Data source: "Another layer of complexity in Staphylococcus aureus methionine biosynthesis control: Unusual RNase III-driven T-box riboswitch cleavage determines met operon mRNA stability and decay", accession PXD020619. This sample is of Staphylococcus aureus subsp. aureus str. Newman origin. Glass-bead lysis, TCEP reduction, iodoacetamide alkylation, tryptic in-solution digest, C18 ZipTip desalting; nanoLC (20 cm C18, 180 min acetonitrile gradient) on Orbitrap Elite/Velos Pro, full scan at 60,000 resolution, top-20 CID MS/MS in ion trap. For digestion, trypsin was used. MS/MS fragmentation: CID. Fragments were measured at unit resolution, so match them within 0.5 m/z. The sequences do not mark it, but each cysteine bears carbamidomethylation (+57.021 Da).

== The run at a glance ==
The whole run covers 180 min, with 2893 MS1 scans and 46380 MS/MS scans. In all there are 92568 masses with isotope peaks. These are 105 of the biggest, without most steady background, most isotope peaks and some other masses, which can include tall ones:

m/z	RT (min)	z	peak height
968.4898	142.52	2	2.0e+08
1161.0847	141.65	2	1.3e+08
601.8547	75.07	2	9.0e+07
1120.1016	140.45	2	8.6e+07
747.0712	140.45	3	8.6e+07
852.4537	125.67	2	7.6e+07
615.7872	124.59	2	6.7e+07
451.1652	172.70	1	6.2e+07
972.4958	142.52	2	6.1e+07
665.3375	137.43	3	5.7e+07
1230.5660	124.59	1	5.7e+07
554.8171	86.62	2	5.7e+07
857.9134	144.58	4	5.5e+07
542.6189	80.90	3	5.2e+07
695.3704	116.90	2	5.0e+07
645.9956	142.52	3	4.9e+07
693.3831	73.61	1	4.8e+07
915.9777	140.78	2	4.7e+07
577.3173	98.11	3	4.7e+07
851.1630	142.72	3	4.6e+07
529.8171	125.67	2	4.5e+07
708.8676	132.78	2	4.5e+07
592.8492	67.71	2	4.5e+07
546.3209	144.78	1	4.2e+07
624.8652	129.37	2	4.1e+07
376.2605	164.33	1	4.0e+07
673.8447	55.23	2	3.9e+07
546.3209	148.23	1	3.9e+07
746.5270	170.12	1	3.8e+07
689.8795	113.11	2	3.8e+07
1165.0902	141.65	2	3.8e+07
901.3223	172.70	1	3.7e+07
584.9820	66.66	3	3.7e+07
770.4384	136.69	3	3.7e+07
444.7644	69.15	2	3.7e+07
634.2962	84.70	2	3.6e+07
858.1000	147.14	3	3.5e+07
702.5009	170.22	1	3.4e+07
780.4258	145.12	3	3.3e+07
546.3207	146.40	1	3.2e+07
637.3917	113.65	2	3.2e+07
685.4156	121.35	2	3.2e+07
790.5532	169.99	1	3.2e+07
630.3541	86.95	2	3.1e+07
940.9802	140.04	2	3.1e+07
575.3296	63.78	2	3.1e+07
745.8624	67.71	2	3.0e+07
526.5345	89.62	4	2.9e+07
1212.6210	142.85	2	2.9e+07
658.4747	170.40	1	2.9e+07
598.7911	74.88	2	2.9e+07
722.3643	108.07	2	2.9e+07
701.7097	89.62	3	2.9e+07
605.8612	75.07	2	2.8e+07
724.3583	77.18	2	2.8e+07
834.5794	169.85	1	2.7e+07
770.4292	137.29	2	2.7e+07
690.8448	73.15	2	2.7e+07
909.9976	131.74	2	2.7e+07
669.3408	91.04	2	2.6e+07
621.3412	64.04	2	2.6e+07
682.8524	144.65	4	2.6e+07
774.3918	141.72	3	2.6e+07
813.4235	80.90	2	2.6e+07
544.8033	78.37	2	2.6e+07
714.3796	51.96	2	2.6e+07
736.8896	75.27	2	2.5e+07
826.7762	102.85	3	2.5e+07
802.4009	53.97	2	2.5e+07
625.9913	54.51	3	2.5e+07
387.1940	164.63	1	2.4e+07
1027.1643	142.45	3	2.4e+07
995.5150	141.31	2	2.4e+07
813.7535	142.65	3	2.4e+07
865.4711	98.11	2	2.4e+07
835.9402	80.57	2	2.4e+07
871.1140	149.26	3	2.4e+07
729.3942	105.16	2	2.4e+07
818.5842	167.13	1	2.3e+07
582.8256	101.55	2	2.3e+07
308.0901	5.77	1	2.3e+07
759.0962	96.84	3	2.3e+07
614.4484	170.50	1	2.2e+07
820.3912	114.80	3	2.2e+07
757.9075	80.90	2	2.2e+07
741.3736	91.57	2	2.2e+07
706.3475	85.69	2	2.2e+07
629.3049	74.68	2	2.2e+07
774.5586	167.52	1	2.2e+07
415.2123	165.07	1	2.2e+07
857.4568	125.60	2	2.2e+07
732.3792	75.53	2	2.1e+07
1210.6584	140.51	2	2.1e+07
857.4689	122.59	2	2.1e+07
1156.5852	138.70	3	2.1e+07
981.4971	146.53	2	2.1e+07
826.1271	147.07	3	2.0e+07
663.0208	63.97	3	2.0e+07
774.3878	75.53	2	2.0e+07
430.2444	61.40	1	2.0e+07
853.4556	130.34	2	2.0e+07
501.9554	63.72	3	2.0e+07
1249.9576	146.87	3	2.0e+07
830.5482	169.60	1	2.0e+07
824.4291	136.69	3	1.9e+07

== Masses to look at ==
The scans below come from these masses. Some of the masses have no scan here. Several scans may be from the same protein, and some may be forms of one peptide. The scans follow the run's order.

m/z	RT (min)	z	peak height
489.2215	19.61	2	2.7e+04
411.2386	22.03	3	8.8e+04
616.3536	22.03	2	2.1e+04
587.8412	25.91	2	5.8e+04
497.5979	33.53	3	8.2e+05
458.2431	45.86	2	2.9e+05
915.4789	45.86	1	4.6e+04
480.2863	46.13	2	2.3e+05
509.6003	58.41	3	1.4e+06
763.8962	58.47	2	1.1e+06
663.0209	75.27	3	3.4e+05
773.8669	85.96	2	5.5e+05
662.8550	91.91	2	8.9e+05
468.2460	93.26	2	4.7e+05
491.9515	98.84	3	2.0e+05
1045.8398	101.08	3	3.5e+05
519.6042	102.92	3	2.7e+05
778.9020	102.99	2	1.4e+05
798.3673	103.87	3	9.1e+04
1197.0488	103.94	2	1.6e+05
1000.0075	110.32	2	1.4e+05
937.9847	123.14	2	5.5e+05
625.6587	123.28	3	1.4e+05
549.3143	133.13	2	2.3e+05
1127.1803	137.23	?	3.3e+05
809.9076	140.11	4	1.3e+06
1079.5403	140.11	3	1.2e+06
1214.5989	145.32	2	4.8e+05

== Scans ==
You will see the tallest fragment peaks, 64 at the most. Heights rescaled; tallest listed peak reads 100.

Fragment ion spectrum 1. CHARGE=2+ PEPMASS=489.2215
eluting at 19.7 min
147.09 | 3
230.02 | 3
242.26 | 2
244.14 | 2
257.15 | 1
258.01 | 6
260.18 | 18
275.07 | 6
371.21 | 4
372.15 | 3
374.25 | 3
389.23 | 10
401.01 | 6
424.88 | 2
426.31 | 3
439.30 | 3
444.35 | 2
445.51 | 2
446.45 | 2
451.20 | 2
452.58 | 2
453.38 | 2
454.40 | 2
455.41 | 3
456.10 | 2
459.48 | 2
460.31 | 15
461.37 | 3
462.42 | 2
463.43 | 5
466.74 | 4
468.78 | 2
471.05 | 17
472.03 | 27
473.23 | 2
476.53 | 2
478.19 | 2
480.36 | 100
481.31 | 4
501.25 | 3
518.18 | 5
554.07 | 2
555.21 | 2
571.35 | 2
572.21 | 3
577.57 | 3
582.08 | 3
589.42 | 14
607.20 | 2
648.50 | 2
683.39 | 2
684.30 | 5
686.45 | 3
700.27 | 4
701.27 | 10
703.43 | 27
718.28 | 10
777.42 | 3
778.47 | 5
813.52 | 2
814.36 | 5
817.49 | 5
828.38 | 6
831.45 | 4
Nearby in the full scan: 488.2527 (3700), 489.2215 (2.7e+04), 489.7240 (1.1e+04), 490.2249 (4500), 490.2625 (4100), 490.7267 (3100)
Peptide matches: {"CNNEAELK": "secure, 99%"}
Protein: D-alanine--D-alanine ligase (ddl, A6QIS7)
Peak assignments: 147.09: y1 +K, 260.18: y2 +L, 460.31: y4 +AE, 589.42: y5 +E, 703.43: y6 +N, 817.49: y7 +N, 275.07: b2 +CN, 518.18: b4 +NE, 718.28: b6 +AE, 831.45: b7 +L, 242.26: y2-18, 686.45: y6-17, 258.01: b2-17, 501.25: b4-17, 700.27: b6-18, 701.27: b6-17, 814.36: b7-17, 389.23: y3 or b3, 480.36: parent-18(2+), 461.37: y4 M+1

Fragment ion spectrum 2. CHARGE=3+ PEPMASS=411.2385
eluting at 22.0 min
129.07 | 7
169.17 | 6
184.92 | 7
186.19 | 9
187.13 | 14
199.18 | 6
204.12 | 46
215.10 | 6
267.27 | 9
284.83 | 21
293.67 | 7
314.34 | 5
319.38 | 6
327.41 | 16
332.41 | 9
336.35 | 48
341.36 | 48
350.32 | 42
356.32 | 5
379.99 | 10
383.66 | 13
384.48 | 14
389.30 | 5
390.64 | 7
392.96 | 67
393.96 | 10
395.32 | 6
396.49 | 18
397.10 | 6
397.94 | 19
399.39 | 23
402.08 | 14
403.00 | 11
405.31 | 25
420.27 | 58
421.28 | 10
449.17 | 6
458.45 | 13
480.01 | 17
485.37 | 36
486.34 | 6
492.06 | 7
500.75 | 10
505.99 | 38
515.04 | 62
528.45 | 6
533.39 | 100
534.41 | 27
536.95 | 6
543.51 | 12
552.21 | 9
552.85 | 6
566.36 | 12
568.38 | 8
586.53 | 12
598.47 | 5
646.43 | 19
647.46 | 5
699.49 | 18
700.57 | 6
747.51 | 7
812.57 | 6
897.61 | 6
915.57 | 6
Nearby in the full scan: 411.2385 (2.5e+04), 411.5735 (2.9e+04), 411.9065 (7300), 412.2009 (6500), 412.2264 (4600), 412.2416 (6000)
Peptide matches: {"RKAETLISEGK": "secure, 99%"}
Protein: Pseudouridine synthase (rluB, A0A0H3K887)
Peak assignments: 204.12: y2 +GK, 420.27: y4 +SE, 533.39: y5 +I, 646.43: y6 +L, 747.51: y7 +T, 356.32: b3 +RKA, 485.37: b4 +E, 586.53: b5 +T, 293.67: b5(2+), 699.49: b6 +L, 350.32: b6(2+), 812.57: b7 +I, 515.04: b9(2+) +SE, 543.51: b10(2+) +G, 186.19: y2-18, 187.13: y2-17, 568.38: b5-18, 284.83: b5-18(2+), 341.36: b6-18(2+), 397.94: b7-18(2+), 505.99: b9-18(2+), 267.27: b2-18 or y5(2+), 405.31: parent-18(3+), 421.28: y4 M+1, 486.34: b4 M+1, 534.41: y5 M+1, 647.46: y6 M+1, 700.57: b6 M+1

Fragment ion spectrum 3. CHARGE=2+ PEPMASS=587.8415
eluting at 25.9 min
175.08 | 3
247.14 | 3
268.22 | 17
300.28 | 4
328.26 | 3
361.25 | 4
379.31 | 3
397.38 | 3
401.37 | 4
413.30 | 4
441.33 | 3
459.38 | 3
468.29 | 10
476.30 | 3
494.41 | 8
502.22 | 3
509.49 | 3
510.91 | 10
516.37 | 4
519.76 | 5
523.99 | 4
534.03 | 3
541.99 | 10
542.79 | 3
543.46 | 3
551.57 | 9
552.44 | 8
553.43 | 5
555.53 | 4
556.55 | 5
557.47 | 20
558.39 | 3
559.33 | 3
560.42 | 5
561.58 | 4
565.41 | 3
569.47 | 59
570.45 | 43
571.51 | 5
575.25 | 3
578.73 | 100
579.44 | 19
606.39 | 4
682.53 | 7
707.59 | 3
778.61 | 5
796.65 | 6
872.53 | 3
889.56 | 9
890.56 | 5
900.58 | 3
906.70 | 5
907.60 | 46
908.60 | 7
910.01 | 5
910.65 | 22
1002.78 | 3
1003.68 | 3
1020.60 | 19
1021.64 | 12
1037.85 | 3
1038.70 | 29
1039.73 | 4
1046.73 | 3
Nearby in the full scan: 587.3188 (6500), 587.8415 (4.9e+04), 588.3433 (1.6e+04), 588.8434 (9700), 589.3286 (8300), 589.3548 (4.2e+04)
Peptide matches: {"K[Label:13C(6)15N(2)]QNNITAEIK[Label:13C(6)15N(2)]": "secure, 99%"}
Protein: D-alanine--D-alanine ligase (ddl, A6QIS7)
Peak assignments: 268.22: y2 +IK[Label:13C(6)15N(2)], 397.38: y3 +E, 468.29: y4 +A, 569.47: y5 +T, 682.53: y6 +I, 796.65: y7 +N, 910.65: y8 +N, 1038.70: y9 +Q, 606.39: b5, 707.59: b6 +T, 907.60: b8 +AE, 1020.60: b9 +I, 361.25: b3-18, 476.30: b4-17, 889.56: b8-18, 1003.68: b9-17, 510.91: b9(2+) or y9-18(2+), 578.73: parent-18(2+), 908.60: b8 M+1, 1039.73: y9 M+1

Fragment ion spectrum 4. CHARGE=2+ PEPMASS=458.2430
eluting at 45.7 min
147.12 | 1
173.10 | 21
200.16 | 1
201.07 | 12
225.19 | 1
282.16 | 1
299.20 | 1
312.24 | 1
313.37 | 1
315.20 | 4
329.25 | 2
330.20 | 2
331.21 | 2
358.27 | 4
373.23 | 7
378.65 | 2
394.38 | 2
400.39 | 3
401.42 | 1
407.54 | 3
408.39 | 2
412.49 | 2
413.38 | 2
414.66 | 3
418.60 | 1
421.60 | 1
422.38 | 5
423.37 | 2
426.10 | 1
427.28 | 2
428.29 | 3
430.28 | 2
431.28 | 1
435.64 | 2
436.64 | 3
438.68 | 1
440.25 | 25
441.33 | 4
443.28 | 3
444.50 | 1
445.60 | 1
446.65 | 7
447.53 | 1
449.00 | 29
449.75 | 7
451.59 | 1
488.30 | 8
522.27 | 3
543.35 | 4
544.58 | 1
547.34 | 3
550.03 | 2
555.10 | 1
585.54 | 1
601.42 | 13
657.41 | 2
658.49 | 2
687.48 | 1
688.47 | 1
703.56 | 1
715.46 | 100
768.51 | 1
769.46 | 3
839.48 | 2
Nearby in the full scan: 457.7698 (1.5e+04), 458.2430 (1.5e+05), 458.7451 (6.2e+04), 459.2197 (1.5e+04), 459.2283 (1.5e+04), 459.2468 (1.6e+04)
Peptide matches: {"SINIDPEK": "secure, 99%"}
Protein: Uncharacterized protein (NWMN_1196, A0A0H3KG60)
Peak assignments: 373.23: y3 +PEK, 488.30: y4 +D, 601.42: y5 +I, 715.46: y6 +N, 358.27: y6(2+), 201.07: b2 +SI, 315.20: b3 +N, 428.29: b4 +I, 543.35: b5 +D, 769.46: b7 +PE, 173.10: a2, 400.39: a4, 449.00: parent-18(2+)

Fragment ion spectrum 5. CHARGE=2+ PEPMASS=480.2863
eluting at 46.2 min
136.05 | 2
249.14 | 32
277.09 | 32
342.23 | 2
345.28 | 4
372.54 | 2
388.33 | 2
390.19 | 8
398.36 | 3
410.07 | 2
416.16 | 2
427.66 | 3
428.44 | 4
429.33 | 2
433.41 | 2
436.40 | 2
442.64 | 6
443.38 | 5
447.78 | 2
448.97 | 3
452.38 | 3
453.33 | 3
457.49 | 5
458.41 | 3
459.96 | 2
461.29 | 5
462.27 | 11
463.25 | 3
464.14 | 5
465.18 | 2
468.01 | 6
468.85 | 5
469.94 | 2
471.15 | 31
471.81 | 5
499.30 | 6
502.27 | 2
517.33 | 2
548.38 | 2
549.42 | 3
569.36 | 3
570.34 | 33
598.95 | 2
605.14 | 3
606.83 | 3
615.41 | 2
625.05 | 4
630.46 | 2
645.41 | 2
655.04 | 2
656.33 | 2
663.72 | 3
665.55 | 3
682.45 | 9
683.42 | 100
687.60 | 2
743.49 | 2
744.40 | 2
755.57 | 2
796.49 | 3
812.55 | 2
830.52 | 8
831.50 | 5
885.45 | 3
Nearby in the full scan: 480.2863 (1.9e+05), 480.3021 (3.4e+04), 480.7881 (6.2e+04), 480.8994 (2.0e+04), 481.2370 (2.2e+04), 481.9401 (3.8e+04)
Peptide matches: {"YLIATTAAK[Label:13C(6)15N(2)]": "secure, 99%"}
Protein: DNA-directed RNA polymerase subunit omega (rpoZ, P66725)
Peak assignments: 398.36: y4, 499.30: y5 +T, 570.34: y6 +A, 683.42: y7 +I, 342.23: y7(2+), 796.49: y8 +L, 277.09: b2 +YL, 390.19: b3 +I, 461.29: b4 +A, 249.14: a2, 471.15: parent-18(2+)

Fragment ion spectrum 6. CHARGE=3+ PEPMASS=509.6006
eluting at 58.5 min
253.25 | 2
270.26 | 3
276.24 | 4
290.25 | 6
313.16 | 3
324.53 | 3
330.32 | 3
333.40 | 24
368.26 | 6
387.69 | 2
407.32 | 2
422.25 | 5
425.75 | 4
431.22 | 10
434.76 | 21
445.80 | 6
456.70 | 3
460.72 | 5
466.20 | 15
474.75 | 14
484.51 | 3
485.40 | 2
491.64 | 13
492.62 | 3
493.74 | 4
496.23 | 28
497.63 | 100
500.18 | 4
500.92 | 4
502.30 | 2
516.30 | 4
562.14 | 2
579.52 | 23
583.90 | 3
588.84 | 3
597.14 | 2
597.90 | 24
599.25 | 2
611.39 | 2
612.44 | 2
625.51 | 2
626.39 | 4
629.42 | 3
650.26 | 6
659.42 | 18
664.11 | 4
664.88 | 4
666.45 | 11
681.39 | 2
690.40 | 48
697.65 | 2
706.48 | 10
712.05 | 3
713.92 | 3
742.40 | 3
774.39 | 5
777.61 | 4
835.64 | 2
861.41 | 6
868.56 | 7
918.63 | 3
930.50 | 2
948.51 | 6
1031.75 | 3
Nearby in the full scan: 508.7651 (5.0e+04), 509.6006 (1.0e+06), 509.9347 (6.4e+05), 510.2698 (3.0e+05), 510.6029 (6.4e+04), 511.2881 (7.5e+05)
Peptide matches: {"IRPVISSDYYGKE": "secure, 99%"}
Protein: DNA-directed RNA polymerase subunit omega (rpoZ, P66725)
Peak assignments: 276.24: y2 +KE, 333.40: y3 +G, 496.23: y4 +Y, 659.42: y5 +Y, 774.39: y6 +D, 387.69: y6(2+), 861.41: y7 +S, 431.22: y7(2+), 948.51: y8 +S, 474.75: y8(2+), 629.42: y11(2+) +PVI, 270.26: b2 +IR, 579.52: b5 +PVI, 666.45: b6 +S, 868.56: b8 +SD, 434.76: b8(2+), 1031.75: b9 +Y, 516.30: b9(2+), 597.90: b10(2+) +Y, 626.39: b11(2+) +G, 690.40: b12(2+) +K, 253.25: b2-17

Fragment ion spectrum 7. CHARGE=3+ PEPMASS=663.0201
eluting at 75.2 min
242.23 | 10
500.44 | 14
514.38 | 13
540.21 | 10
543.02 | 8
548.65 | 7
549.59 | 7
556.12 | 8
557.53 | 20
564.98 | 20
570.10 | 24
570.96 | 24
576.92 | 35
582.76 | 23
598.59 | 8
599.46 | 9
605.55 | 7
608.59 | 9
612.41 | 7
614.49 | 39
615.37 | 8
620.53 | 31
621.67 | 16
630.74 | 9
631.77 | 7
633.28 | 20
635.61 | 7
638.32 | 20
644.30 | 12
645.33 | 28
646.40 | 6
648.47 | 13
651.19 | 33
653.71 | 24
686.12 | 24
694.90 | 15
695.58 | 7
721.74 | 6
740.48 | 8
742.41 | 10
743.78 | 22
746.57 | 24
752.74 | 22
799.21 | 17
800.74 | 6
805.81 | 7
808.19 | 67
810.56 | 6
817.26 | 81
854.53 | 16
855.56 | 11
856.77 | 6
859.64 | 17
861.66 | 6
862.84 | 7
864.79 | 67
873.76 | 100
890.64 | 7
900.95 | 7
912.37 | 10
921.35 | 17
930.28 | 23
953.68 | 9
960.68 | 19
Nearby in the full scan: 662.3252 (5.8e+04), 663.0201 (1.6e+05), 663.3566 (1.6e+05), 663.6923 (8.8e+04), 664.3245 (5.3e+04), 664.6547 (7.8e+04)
Peptide matches: {"GAILEDKYHTLIQQTEK": "secure, 99%"}
Protein: Uncharacterized protein (NWMN_2348, A0A0H3KAA6)
Peak assignments: 633.28: y5, 746.57: y6 +I, 859.64: y7 +L, 960.68: y8 +T, 549.59: y9(2+) +H, 694.90: y11(2+) +KY, 752.74: y12(2+) +D, 817.26: y13(2+) +E, 873.76: y14(2+) +L, 930.28: y15(2+) +I, 620.53: y15(3+), 644.30: y16(3+) +A, 242.23: b3 +GAI, 599.46: b6 +LED, 890.64: b8 +KY, 514.38: b9(2+) +H, 564.98: b10(2+) +T, 808.19: y13-18(2+), 864.79: y14-18(2+), 556.12: b10-18(2+), 612.41: b11-18(2+), 921.35: b16(2+) or y15-18(2+)

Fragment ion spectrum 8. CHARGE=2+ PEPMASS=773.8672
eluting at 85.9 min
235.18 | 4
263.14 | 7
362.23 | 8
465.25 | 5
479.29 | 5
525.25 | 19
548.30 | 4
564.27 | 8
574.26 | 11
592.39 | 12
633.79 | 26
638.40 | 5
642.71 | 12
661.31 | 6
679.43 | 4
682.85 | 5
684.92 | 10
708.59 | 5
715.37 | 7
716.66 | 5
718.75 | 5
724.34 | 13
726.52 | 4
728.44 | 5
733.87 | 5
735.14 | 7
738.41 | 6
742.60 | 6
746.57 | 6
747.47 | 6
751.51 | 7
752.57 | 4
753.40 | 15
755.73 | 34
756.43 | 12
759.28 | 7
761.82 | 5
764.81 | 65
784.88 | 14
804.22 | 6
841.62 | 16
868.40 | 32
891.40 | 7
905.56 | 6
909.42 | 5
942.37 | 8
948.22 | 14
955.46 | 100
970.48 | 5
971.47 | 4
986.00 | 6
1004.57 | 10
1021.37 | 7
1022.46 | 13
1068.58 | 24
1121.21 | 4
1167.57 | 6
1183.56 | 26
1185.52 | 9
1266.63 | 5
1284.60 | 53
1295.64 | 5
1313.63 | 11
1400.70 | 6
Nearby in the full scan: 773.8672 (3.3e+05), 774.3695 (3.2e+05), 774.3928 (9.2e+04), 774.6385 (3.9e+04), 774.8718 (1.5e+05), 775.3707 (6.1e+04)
Peptide matches: {"VYTDLSDDLYQSK": "secure, 99%"}
Protein: Glutamate synthase, large subunit (gltB, A0A0H3KEH4)
Peak assignments: 362.23: y3 +QSK, 525.25: y4 +Y, 638.40: y5 +L, 753.40: y6 +D, 868.40: y7 +D, 955.46: y8 +S, 1068.58: y9 +L, 1183.56: y10 +D, 1284.60: y11 +T, 642.71: y11(2+), 724.34: y12(2+) +Y, 263.14: b2 +VY, 479.29: b4 +TD, 592.39: b5 +L, 679.43: b6 +S, 909.42: b8 +DD, 1022.46: b9 +L, 1185.52: b10 +Y, 1313.63: b11 +Q, 1400.70: b12 +S, 1266.63: y11-18, 633.79: y11-18(2+), 574.26: b5-18, 661.31: b6-18, 891.40: b8-18, 1004.57: b9-18, 1167.57: b10-18, 1295.64: b11-18, 235.18: a2, 564.27: a5, 764.81: parent-18(2+)

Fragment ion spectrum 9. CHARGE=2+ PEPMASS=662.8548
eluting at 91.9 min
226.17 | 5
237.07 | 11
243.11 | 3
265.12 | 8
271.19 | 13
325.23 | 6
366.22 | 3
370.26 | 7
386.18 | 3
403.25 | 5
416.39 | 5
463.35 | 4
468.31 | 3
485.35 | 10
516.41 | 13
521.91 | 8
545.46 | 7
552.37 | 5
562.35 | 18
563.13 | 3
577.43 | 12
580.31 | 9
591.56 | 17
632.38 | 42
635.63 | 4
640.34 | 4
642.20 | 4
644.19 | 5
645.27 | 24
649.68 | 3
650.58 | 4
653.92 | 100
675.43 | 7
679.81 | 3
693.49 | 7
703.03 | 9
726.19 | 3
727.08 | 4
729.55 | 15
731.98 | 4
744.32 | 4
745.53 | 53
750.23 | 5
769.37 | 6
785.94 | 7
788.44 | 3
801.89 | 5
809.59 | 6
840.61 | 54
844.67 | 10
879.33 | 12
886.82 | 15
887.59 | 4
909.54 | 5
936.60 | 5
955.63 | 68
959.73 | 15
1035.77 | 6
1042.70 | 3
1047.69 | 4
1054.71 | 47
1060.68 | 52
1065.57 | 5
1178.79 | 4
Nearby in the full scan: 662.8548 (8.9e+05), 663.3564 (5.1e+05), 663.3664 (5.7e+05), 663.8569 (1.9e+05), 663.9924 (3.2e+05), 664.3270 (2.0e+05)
Peptide matches: {"TYTDVLSEGVIK": "secure, 99%"}
Protein: Glutamate synthase, large subunit (gltB, A0A0H3KEH4)
Peak assignments: 416.39: y4, 545.46: y5 +E, 632.38: y6 +S, 745.53: y7 +L, 844.67: y8 +V, 959.73: y9 +D, 1060.68: y10 +T, 265.12: b2 +TY, 366.22: b3 +T, 580.31: b5 +DV, 693.49: b6 +L, 909.54: b8 +SE, 1065.57: b10 +GV, 1178.79: b11 +I, 1042.70: y10-18, 463.35: b4-18, 562.35: b5-18, 675.43: b6-18, 1047.69: b10-18, 237.07: a2, 552.37: a5, 653.92: parent-18(2+)

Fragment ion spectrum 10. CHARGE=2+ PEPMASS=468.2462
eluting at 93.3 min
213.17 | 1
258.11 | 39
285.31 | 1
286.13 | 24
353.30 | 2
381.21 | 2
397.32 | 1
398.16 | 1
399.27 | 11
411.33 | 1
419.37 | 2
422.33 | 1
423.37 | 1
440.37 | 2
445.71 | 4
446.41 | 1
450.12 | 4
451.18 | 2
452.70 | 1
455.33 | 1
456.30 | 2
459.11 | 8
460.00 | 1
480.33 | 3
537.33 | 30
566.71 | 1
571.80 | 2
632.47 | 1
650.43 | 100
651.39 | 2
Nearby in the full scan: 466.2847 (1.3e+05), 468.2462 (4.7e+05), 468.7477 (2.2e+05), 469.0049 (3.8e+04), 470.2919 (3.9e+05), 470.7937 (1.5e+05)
Peptide matches: {"[Acetyl]-ENLGYGLK": "probable, 90%"}
Protein: DUF3102 domain-containing protein (BN1321_330036, A0A0U1MQJ2)
Peak assignments: 480.33: y4, 537.33: y5 +G, 650.43: y6 +L, 286.13: b2 +[Acetyl]-EN, 399.27: b3 +L, 456.30: b4 +G, 381.21: b3-18, 258.11: a2, 459.11: parent-18(2+), 651.39: y6 M+1

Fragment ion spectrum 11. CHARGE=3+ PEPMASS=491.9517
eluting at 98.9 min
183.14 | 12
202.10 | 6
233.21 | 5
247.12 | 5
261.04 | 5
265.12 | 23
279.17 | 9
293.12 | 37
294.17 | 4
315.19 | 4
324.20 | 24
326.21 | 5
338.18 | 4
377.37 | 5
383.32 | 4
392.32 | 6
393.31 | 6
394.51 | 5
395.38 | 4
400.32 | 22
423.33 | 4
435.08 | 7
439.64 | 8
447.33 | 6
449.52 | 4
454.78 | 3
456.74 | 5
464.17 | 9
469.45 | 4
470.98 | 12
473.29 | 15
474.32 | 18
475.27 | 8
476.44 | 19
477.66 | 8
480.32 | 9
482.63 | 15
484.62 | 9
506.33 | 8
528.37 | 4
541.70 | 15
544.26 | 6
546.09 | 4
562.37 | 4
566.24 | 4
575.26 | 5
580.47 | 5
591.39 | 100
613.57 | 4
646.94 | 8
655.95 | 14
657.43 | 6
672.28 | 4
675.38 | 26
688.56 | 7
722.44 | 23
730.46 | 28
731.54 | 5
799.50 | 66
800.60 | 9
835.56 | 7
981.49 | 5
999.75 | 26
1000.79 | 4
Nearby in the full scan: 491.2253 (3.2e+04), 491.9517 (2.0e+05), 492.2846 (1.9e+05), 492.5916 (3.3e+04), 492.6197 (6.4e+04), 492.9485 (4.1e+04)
Peptide matches: {"VHITSNGK[Label:13C(6)15N(2)]TK[Label:13C(6)15N(2)]IPY": "favoured, 65%"}
Protein: DUF3102 domain-containing protein (BN1321_330036, A0A0U1MQJ2), if the peptide is right
Peak assignments: 279.17: y2 +PY, 392.32: y3 +I, 528.37: y4 +K[Label:13C(6)15N(2)], 383.32: y6(2+) +K[Label:13C(6)15N(2)]T, 541.70: b10(2+), 646.94: b12(2+) +IP

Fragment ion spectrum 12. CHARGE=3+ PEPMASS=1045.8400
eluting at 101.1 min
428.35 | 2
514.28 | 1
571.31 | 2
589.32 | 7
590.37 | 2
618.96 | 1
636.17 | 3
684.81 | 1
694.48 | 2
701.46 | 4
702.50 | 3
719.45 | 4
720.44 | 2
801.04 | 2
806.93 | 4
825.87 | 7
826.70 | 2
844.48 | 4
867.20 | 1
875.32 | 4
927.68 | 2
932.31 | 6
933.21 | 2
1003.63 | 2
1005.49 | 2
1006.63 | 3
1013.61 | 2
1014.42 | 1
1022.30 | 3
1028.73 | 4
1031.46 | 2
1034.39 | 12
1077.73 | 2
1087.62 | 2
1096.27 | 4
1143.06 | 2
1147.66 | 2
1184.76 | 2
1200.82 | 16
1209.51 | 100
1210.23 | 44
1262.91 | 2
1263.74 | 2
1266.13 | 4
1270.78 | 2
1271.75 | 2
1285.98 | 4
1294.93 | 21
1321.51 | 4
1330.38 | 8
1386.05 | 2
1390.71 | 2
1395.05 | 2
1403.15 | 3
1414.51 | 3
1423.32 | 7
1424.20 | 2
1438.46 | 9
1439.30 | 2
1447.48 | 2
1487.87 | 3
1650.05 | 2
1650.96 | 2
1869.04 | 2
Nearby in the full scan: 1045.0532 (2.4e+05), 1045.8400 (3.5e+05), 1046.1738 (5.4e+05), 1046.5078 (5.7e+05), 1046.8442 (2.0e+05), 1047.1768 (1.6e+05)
Peptide matches: {"QYGEAGLPENTINVYTN[Deamidated]GHAGQSLAAYAPK": "favoured, 65%", "QYGEAGLPENTINVYTNGHAGQ[Deamidated]SLAAYAPK": "outside chance, 15%", "QYGEAGLPENTIN[Deamidated]VYTNGHAGQSLAAYAPK": "outside chance, 5%"}
Protein: Glutamate synthase, large subunit (gltB, A0A0H3KEH4)
Peak assignments under the best match: 1005.49: y10, 1270.78: y13 +GHA, 875.32: y17(2+), 932.31: y18(2+) +N, 1096.27: y21(2+) +NTI, 1209.51: y23(2+) +PE, 719.45: b7, 589.32: b6-17, 701.46: b7-18, 590.37: b6-17 M+1, 720.44: b7 M+1, 1271.75: y13 M+1

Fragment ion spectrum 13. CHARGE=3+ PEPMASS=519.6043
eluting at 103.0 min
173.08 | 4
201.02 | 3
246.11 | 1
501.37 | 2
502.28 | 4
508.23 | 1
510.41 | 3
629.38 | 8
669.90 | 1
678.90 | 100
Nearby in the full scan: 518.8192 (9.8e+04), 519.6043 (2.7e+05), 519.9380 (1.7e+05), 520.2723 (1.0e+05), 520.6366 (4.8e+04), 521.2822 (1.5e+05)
Peptide matches: {"TVVTDYFKDIEAR": "probable, 90%"}
Protein: Pseudouridine synthase (rluB, A0A0H3K887)
Peak assignments: 246.11: y2 +AR, 629.38: y10(2+), 678.90: y11(2+) +V, 201.02: b2 +TV, 173.08: a2

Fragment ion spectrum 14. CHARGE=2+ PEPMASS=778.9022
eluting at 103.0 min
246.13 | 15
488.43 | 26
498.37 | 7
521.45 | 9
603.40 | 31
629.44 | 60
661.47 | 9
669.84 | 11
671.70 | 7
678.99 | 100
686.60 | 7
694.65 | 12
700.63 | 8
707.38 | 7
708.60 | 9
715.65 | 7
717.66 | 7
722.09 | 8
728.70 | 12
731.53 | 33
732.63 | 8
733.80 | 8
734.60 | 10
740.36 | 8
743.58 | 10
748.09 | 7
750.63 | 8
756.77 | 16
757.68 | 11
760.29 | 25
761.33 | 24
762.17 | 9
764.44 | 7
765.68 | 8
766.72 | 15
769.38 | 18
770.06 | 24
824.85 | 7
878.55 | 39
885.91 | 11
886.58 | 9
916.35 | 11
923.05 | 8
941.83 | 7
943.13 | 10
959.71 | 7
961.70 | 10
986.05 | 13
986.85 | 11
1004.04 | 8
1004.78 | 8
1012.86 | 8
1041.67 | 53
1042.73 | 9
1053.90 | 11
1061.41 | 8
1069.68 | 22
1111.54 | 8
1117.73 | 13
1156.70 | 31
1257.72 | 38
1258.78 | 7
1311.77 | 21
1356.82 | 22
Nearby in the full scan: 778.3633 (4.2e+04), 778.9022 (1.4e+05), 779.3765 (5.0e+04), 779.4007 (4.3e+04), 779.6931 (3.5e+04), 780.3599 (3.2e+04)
The same neutral mass as scan 13, in a different charge state and at about the same time. The peaks in common include that scan's y2, y10(2+) and y11(2+).
Peptide matches: {"TVVTDYFKDIEAR": "secure, 99%"}
Protein: Pseudouridine synthase (rluB, A0A0H3K887)
Peak assignments: 246.13: y2 +AR, 488.43: y4 +IE, 603.40: y5 +D, 731.53: y6 +K, 878.55: y7 +F, 1041.67: y8 +Y, 521.45: y8(2+), 1156.70: y9 +D, 1257.72: y10 +T, 629.44: y10(2+), 1356.82: y11 +V, 678.99: y11(2+), 728.70: y12(2+) +V, 1069.68: b9, 1311.77: b11 +IE, 498.37: b5-18, 661.47: b6-18, 770.06: parent-18(2+), 732.63: y6 M+1, 1042.73: y8 M+1, 1258.78: y10 M+1

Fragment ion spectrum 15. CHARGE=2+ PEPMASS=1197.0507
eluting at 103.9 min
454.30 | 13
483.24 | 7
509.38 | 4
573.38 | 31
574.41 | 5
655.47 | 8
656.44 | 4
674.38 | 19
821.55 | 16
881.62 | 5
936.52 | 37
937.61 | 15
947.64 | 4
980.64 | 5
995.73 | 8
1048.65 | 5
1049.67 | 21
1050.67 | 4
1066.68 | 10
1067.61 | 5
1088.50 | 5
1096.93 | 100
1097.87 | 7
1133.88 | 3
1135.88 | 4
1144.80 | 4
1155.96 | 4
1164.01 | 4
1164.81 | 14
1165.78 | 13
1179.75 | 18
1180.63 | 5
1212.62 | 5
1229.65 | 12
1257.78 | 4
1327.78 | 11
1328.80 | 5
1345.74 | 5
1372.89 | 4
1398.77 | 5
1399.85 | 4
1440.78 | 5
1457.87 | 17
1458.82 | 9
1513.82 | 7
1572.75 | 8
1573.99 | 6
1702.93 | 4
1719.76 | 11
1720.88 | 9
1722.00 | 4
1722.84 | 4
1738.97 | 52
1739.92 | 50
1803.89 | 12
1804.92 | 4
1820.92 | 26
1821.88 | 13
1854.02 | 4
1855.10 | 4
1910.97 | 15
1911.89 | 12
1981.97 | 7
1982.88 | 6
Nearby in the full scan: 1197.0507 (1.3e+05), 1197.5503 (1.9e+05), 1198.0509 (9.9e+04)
Peptide matches: {"SNPLAGDPENAYDIDFTPSNAGK": "secure, 99%"}
Protein: Uncharacterized hydrolase in edin-B 3'region (Q8GAX4) (or a close relative)
Peak assignments: 573.38: y6, 674.38: y7 +T, 821.55: y8 +F, 936.52: y9 +D, 1049.67: y10 +I, 1164.81: y11 +D, 1327.78: y12 +Y, 1398.77: y13 +A, 1738.97: y16 +PEN, 1854.02: y17 +D, 1910.97: y18 +G, 1981.97: y19 +A, 1096.93: y21(2+) +PL, 483.24: b5, 655.47: b7 +GD, 881.62: b9 +PE, 995.73: b10 +N, 1066.68: b11 +A, 1229.65: b12 +Y, 1457.87: b14 +DI, 1572.75: b15 +D, 1719.76: b16 +F, 1820.92: b17 +T, 1144.80: y22-18(2+), 1212.62: b12-17, 1440.78: b14-17, 1702.93: b16-17, 1803.89: b17-17, 574.41: y6 M+1, 937.61: y9 M+1, 1050.67: y10 M+1, 1067.61: b11 M+1, 1165.78: y11 M+1, 1328.80: y12 M+1, 1399.85: y13 M+1, 1458.82: b14 M+1, 1739.92: y16 M+1, 1804.92: b17-17 M+1, 1821.88: b17 M+1, 1855.10: y17 M+1, 1911.89: y18 M+1, 1982.88: y19 M+1

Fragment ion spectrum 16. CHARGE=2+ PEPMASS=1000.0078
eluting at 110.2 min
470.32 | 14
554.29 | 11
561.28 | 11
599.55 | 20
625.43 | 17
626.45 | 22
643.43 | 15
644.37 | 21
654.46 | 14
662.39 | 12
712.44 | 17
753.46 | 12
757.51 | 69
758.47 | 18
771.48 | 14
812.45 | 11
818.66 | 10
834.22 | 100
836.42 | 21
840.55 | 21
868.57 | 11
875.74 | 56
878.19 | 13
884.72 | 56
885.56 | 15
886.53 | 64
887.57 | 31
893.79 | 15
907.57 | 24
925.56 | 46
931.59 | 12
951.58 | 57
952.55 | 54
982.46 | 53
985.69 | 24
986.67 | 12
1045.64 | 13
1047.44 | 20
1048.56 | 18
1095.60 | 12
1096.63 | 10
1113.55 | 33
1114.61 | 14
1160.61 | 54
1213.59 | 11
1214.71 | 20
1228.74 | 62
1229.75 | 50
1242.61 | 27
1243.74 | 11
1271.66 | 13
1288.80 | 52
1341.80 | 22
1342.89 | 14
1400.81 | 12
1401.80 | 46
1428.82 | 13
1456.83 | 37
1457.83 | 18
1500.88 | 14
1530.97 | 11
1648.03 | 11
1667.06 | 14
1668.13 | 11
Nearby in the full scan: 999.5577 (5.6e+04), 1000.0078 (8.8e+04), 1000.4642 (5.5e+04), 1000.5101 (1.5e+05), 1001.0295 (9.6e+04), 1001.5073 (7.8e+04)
Peptide matches: {"ACTPIDIDQVEPVSDIVK": "secure, 99%"}
Protein: Glutamate synthase, large subunit (gltB, A0A0H3KEH4)
Peak assignments: 561.28: y5, 757.51: y7 +PV, 886.53: y8 +E, 985.69: y9 +V, 1228.74: y11 +DQ, 1341.80: y12 +I, 1456.83: y13 +D, 1667.06: y15 +PI, 834.22: y15(2+), 884.72: y16(2+) +T, 771.48: b7, 1242.61: b11, 643.43: y6-17, 753.46: b7-18, 1095.60: b10-18, 868.57: y8-18 or b8-18, 1113.55: b10 or y10, 758.47: y7 M+1, 887.57: y8 M+1, 986.67: y9 M+1, 1096.63: b10-18 M+1, 1229.75: y11 M+1, 1243.74: b11 M+1, 1342.89: y12 M+1, 1457.83: y13 M+1, 1668.13: y15 M+1

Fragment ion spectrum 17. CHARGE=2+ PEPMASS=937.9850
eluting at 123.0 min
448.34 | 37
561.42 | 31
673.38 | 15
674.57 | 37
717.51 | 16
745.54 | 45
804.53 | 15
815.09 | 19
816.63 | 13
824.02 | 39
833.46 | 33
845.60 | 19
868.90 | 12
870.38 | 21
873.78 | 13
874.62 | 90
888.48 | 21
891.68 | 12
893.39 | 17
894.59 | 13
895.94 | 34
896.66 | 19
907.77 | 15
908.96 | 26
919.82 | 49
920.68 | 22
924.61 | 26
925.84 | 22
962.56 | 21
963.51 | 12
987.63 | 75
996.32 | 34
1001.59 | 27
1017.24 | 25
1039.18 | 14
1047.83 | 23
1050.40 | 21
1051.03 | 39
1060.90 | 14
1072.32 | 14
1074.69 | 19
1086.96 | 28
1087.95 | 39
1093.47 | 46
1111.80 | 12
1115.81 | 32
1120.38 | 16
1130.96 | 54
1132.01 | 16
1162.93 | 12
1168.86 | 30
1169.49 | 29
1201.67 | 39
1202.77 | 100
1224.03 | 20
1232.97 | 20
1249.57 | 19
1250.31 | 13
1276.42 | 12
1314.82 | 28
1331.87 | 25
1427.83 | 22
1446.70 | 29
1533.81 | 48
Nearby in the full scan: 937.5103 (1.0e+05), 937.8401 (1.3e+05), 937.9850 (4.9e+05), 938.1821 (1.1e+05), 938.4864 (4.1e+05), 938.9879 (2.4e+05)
Peptide matches: {"VEISDESQIEALLTAEK": "uncertain, 50%", "VEISDESQLEALLTAEK": "uncertain, 50%"}
Protein: Glycine cleavage system H protein (gcvH, A6QFB6)
Peak assignments under the best match: 448.34: y4, 561.42: y5 +L, 674.57: y6 +L, 745.54: y7 +A, 874.62: y8 +E, 987.63: y9 +I, 1115.81: y10 +Q, 1202.77: y11 +S, 1331.87: y12 +E, 1446.70: y13 +D, 1533.81: y14 +S, 824.02: y15(2+) +I, 673.38: b6, 888.48: b8 +SQ, 1001.59: b9 +I, 1201.67: b11 +EA, 1427.83: b13 +LL, 1314.82: b12 or y12-17

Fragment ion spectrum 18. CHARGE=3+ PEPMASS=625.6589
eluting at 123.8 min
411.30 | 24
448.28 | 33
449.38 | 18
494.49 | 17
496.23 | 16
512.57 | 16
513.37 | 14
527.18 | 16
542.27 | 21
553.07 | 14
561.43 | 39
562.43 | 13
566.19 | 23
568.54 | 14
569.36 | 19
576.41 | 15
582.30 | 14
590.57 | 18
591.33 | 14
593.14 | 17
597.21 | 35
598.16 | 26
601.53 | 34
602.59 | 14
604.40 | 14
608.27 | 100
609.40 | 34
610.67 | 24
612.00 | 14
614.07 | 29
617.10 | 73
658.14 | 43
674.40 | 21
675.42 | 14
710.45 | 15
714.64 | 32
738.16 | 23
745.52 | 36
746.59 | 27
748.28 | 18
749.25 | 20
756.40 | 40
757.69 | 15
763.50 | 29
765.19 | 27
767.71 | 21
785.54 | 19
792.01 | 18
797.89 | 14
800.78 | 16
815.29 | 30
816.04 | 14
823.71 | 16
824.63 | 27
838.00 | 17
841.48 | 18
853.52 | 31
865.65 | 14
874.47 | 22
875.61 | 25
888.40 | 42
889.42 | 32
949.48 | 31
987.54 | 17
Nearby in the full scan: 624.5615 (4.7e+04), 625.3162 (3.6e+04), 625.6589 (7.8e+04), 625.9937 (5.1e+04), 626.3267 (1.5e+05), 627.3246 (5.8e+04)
Peptide matches: {"VEISDESQIEALLTAEK": "uncertain, 50%", "VEISDESQLEALLTAEK": "uncertain, 50%"}
Protein: Glycine cleavage system H protein (gcvH, A6QFB6)
Peak assignments under the best match: 448.28: y4, 561.43: y5 +L, 674.40: y6 +L, 745.52: y7 +A, 874.47: y8 +E, 987.54: y9 +I, 494.49: y9(2+), 767.71: y14(2+), 601.53: b11(2+), 658.14: b12(2+) +L, 714.64: b13(2+) +L, 765.19: b14(2+) +T, 800.78: b15(2+) +A, 411.30: b4-18, 888.40: b8 or y16(2+), 562.43: y5 M+1

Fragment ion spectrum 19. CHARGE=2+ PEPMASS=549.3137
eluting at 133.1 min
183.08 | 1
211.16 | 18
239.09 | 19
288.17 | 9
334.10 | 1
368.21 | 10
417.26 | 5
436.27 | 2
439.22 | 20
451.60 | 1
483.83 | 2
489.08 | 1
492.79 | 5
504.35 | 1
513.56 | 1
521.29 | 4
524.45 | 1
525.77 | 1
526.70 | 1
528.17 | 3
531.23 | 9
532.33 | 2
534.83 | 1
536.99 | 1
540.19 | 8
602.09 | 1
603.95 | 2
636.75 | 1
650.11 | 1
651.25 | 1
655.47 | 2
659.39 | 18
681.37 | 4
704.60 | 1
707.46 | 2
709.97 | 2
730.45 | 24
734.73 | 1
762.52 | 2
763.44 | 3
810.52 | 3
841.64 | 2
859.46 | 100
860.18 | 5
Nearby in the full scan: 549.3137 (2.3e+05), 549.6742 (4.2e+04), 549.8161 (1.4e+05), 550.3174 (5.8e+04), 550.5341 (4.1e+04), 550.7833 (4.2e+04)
Peptide matches: {"[Delta:H(2)C(2)]-IVEALEELR": "favoured, 65%"}
Protein: D-alanyl carrier protein (dltC, A6QFE5), if the peptide is right
Peak assignments: 288.17: y2 +LR, 417.26: y3 +E, 659.39: y5 +LE, 730.45: y6 +A, 859.46: y7 +E, 239.09: b2 +[Delta:H(2)C(2)]-IV, 368.21: b3 +E, 439.22: b4 +A, 681.37: b6 +LE, 810.52: b7 +E, 528.17: y4-18, 211.16: a2, 540.19: parent-18(2+)

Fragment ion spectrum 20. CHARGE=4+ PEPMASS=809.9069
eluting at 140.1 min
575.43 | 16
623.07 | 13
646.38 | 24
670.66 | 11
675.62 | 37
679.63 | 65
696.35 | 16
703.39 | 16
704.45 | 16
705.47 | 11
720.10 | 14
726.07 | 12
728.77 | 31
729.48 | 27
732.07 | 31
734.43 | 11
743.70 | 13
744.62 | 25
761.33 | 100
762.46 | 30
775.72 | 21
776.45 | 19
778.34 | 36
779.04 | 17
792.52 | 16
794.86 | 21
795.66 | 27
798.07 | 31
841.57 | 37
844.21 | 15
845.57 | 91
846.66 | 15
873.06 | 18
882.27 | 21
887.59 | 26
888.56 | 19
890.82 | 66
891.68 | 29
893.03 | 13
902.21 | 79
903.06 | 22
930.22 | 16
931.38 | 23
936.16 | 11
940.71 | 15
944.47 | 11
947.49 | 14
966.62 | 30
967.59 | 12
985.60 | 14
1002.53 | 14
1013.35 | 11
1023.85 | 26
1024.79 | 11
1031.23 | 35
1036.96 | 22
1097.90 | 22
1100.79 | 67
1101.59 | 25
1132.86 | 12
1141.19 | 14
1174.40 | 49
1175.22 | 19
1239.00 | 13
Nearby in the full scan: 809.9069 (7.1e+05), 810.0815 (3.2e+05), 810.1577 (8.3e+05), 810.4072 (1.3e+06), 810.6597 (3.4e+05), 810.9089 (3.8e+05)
Peptide matches: {"SINIDPEKFAELVVMSNPSKFEDAEDIAK": "secure, 99%"}
Protein: Uncharacterized protein (NWMN_1196, A0A0H3KG60)
Peak assignments: 575.43: y5, 646.38: y6 +A, 761.33: y7 +D, 675.62: y12(2+), 841.57: y15(2+) +MSN, 890.82: y16(2+) +V, 940.71: y17(2+) +V, 732.07: y20(3+) +AEL, 623.07: b11(2+), 679.63: b12(2+) +L, 778.34: b14(2+) +VV, 844.21: b15(2+) +M, 887.59: b16(2+) +S, 944.47: b17(2+) +N, 1100.79: b20(2+) +PSK, 1174.40: b21(2+) +F, 1239.00: b22(2+) +E, 1031.23: b28(3+), 762.46: y7 M+1

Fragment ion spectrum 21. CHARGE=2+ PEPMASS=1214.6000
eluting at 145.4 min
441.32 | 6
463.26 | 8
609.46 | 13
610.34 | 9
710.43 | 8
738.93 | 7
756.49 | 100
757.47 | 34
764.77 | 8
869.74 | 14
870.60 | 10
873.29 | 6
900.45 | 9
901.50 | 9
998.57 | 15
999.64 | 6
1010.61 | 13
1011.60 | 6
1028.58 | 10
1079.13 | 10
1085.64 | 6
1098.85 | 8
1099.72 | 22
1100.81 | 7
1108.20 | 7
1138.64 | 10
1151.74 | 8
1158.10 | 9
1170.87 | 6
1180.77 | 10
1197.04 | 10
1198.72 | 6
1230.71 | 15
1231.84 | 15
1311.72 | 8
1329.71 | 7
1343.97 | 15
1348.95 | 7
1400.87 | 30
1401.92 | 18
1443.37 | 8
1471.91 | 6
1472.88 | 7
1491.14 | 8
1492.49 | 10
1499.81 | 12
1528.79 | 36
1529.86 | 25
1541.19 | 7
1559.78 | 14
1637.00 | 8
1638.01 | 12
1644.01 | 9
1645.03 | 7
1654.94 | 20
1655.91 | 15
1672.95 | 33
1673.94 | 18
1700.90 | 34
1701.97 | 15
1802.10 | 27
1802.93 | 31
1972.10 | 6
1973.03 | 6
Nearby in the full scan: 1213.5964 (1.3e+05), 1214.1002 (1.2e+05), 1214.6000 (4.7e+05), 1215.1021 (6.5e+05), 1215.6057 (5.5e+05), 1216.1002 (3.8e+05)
Peptide matches: {"GGVGADGITGDGAGIMTEIPFAFFK": "secure, 99%"}
Protein: Glutamate synthase, large subunit (gltB, A0A0H3KEH4)
Peak assignments: 441.32: y3 +FFK, 756.49: y6 +PFA, 869.74: y7 +I, 998.57: y8 +E, 1099.72: y9 +T, 1230.71: y10 +M, 1343.97: y11 +I, 1400.87: y12 +G, 1471.91: y13 +A, 1528.79: y14 +G, 1644.01: y15 +D, 1700.90: y16 +G, 1802.10: y17 +T, 1972.10: y19 +GI, 1108.20: y22(2+) +GAD, 900.45: b11, 1028.58: b13 +GA, 1085.64: b14 +G, 1198.72: b15 +I, 1329.71: b16 +M, 1559.78: b18 +TE, 1672.95: b19 +I, 609.46: b8-18, 710.43: b9-18, 1010.61: b13-18, 1311.72: b16-18, 1654.94: b19-18, 757.47: y6 M+1, 870.60: y7 M+1, 999.64: y8 M+1, 1011.60: b13-18 M+1, 1100.81: y9 M+1, 1231.84: y10 M+1, 1401.92: y12 M+1, 1529.86: y14 M+1, 1645.03: y15 M+1, 1655.91: b19-18 M+1, 1673.94: b19 M+1, 1701.97: y16 M+1, 1802.93: y17 M+1, 1973.03: y19 M+1

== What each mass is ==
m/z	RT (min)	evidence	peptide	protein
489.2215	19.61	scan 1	CNNEAELK	ddl
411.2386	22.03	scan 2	RKAETLISEGK	rluB
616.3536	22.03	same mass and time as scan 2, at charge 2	RKAETLISEGK	rluB
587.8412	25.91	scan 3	K[Label:13C(6)15N(2)]QNNITAEIK[Label:13C(6)15N(2)]	ddl
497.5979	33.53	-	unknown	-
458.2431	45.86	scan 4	SINIDPEK	Uncharacterized protein (A0A0H3KG60)
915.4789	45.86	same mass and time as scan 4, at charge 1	SINIDPEK	Uncharacterized protein (A0A0H3KG60)
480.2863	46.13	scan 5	YLIATTAAK[Label:13C(6)15N(2)]	rpoZ
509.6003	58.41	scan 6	IRPVISSDYYGKE	rpoZ
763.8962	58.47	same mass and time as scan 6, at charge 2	IRPVISSDYYGKE	rpoZ
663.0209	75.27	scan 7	GAILEDKYHTLIQQTEK	Uncharacterized protein (A0A0H3KAA6)
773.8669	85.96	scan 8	VYTDLSDDLYQSK	gltB
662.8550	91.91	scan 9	TYTDVLSEGVIK	gltB
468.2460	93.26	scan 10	[Acetyl]-ENLGYGLK	DUF3102 domain-containing protein (A0A0U1MQJ2)
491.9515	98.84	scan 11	VHITSNGK[Label:13C(6)15N(2)]TK[Label:13C(6)15N(2)]IPY (uncertain)	DUF3102 domain-containing protein (A0A0U1MQJ2), if the peptide is right
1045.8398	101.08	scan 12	QYGEAGLPENTINVYTN[Deamidated]GHAGQSLAAYAPK (site uncertain)	gltB
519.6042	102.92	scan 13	TVVTDYFKDIEAR	rluB
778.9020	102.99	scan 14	TVVTDYFKDIEAR	rluB
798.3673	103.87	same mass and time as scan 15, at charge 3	SNPLAGDPENAYDIDFTPSNAGK	Uncharacterized hydrolase in edin-B 3'region (Q8GAX4) (or a close relative)
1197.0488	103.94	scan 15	SNPLAGDPENAYDIDFTPSNAGK	Uncharacterized hydrolase in edin-B 3'region (Q8GAX4) (or a close relative)
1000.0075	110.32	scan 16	ACTPIDIDQVEPVSDIVK	gltB
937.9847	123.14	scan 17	VEISDESQIEALLTAEK (I or L uncertain)	gcvH
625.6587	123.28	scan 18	VEISDESQIEALLTAEK (I or L uncertain)	gcvH
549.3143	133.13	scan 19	[Delta:H(2)C(2)]-IVEALEELR (uncertain)	dltC, if the peptide is right
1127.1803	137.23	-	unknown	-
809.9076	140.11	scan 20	SINIDPEKFAELVVMSNPSKFEDAEDIAK	Uncharacterized protein (A0A0H3KG60)
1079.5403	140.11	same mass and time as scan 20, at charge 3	SINIDPEKFAELVVMSNPSKFEDAEDIAK	Uncharacterized protein (A0A0H3KG60)
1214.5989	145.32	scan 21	GGVGADGITGDGAGIMTEIPFAFFK	gltB

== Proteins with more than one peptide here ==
- Scans 1 and 3: 2 peptides of D-alanine--D-alanine ligase (ddl, A6QIS7). These scans cover residues 51-60 and 190-197 of its 356 residues.
- Scans 2, 13 and 14: 2 peptides of Pseudouridine synthase (rluB, A0A0H3K887). These scans cover residues 21-31 and 86-98 of its 245 residues.
- Scans 4 and 20: 2 peptides of Uncharacterized protein (NWMN_1196, A0A0H3KG60). These scans cover residues 2-30 of its 71 residues.
- Scans 5 and 6: 2 peptides of DNA-directed RNA polymerase subunit omega (rpoZ, P66725). These scans cover residues 17-25 and 60-72 of its 72 residues.
- Scans 8, 9, 12, 16 and 21: 5 peptides of Glutamate synthase, large subunit (gltB, A0A0H3KEH4). These scans cover residues 51-75, 203-215, 697-708, 831-848 and 1250-1279 of its 1499 residues.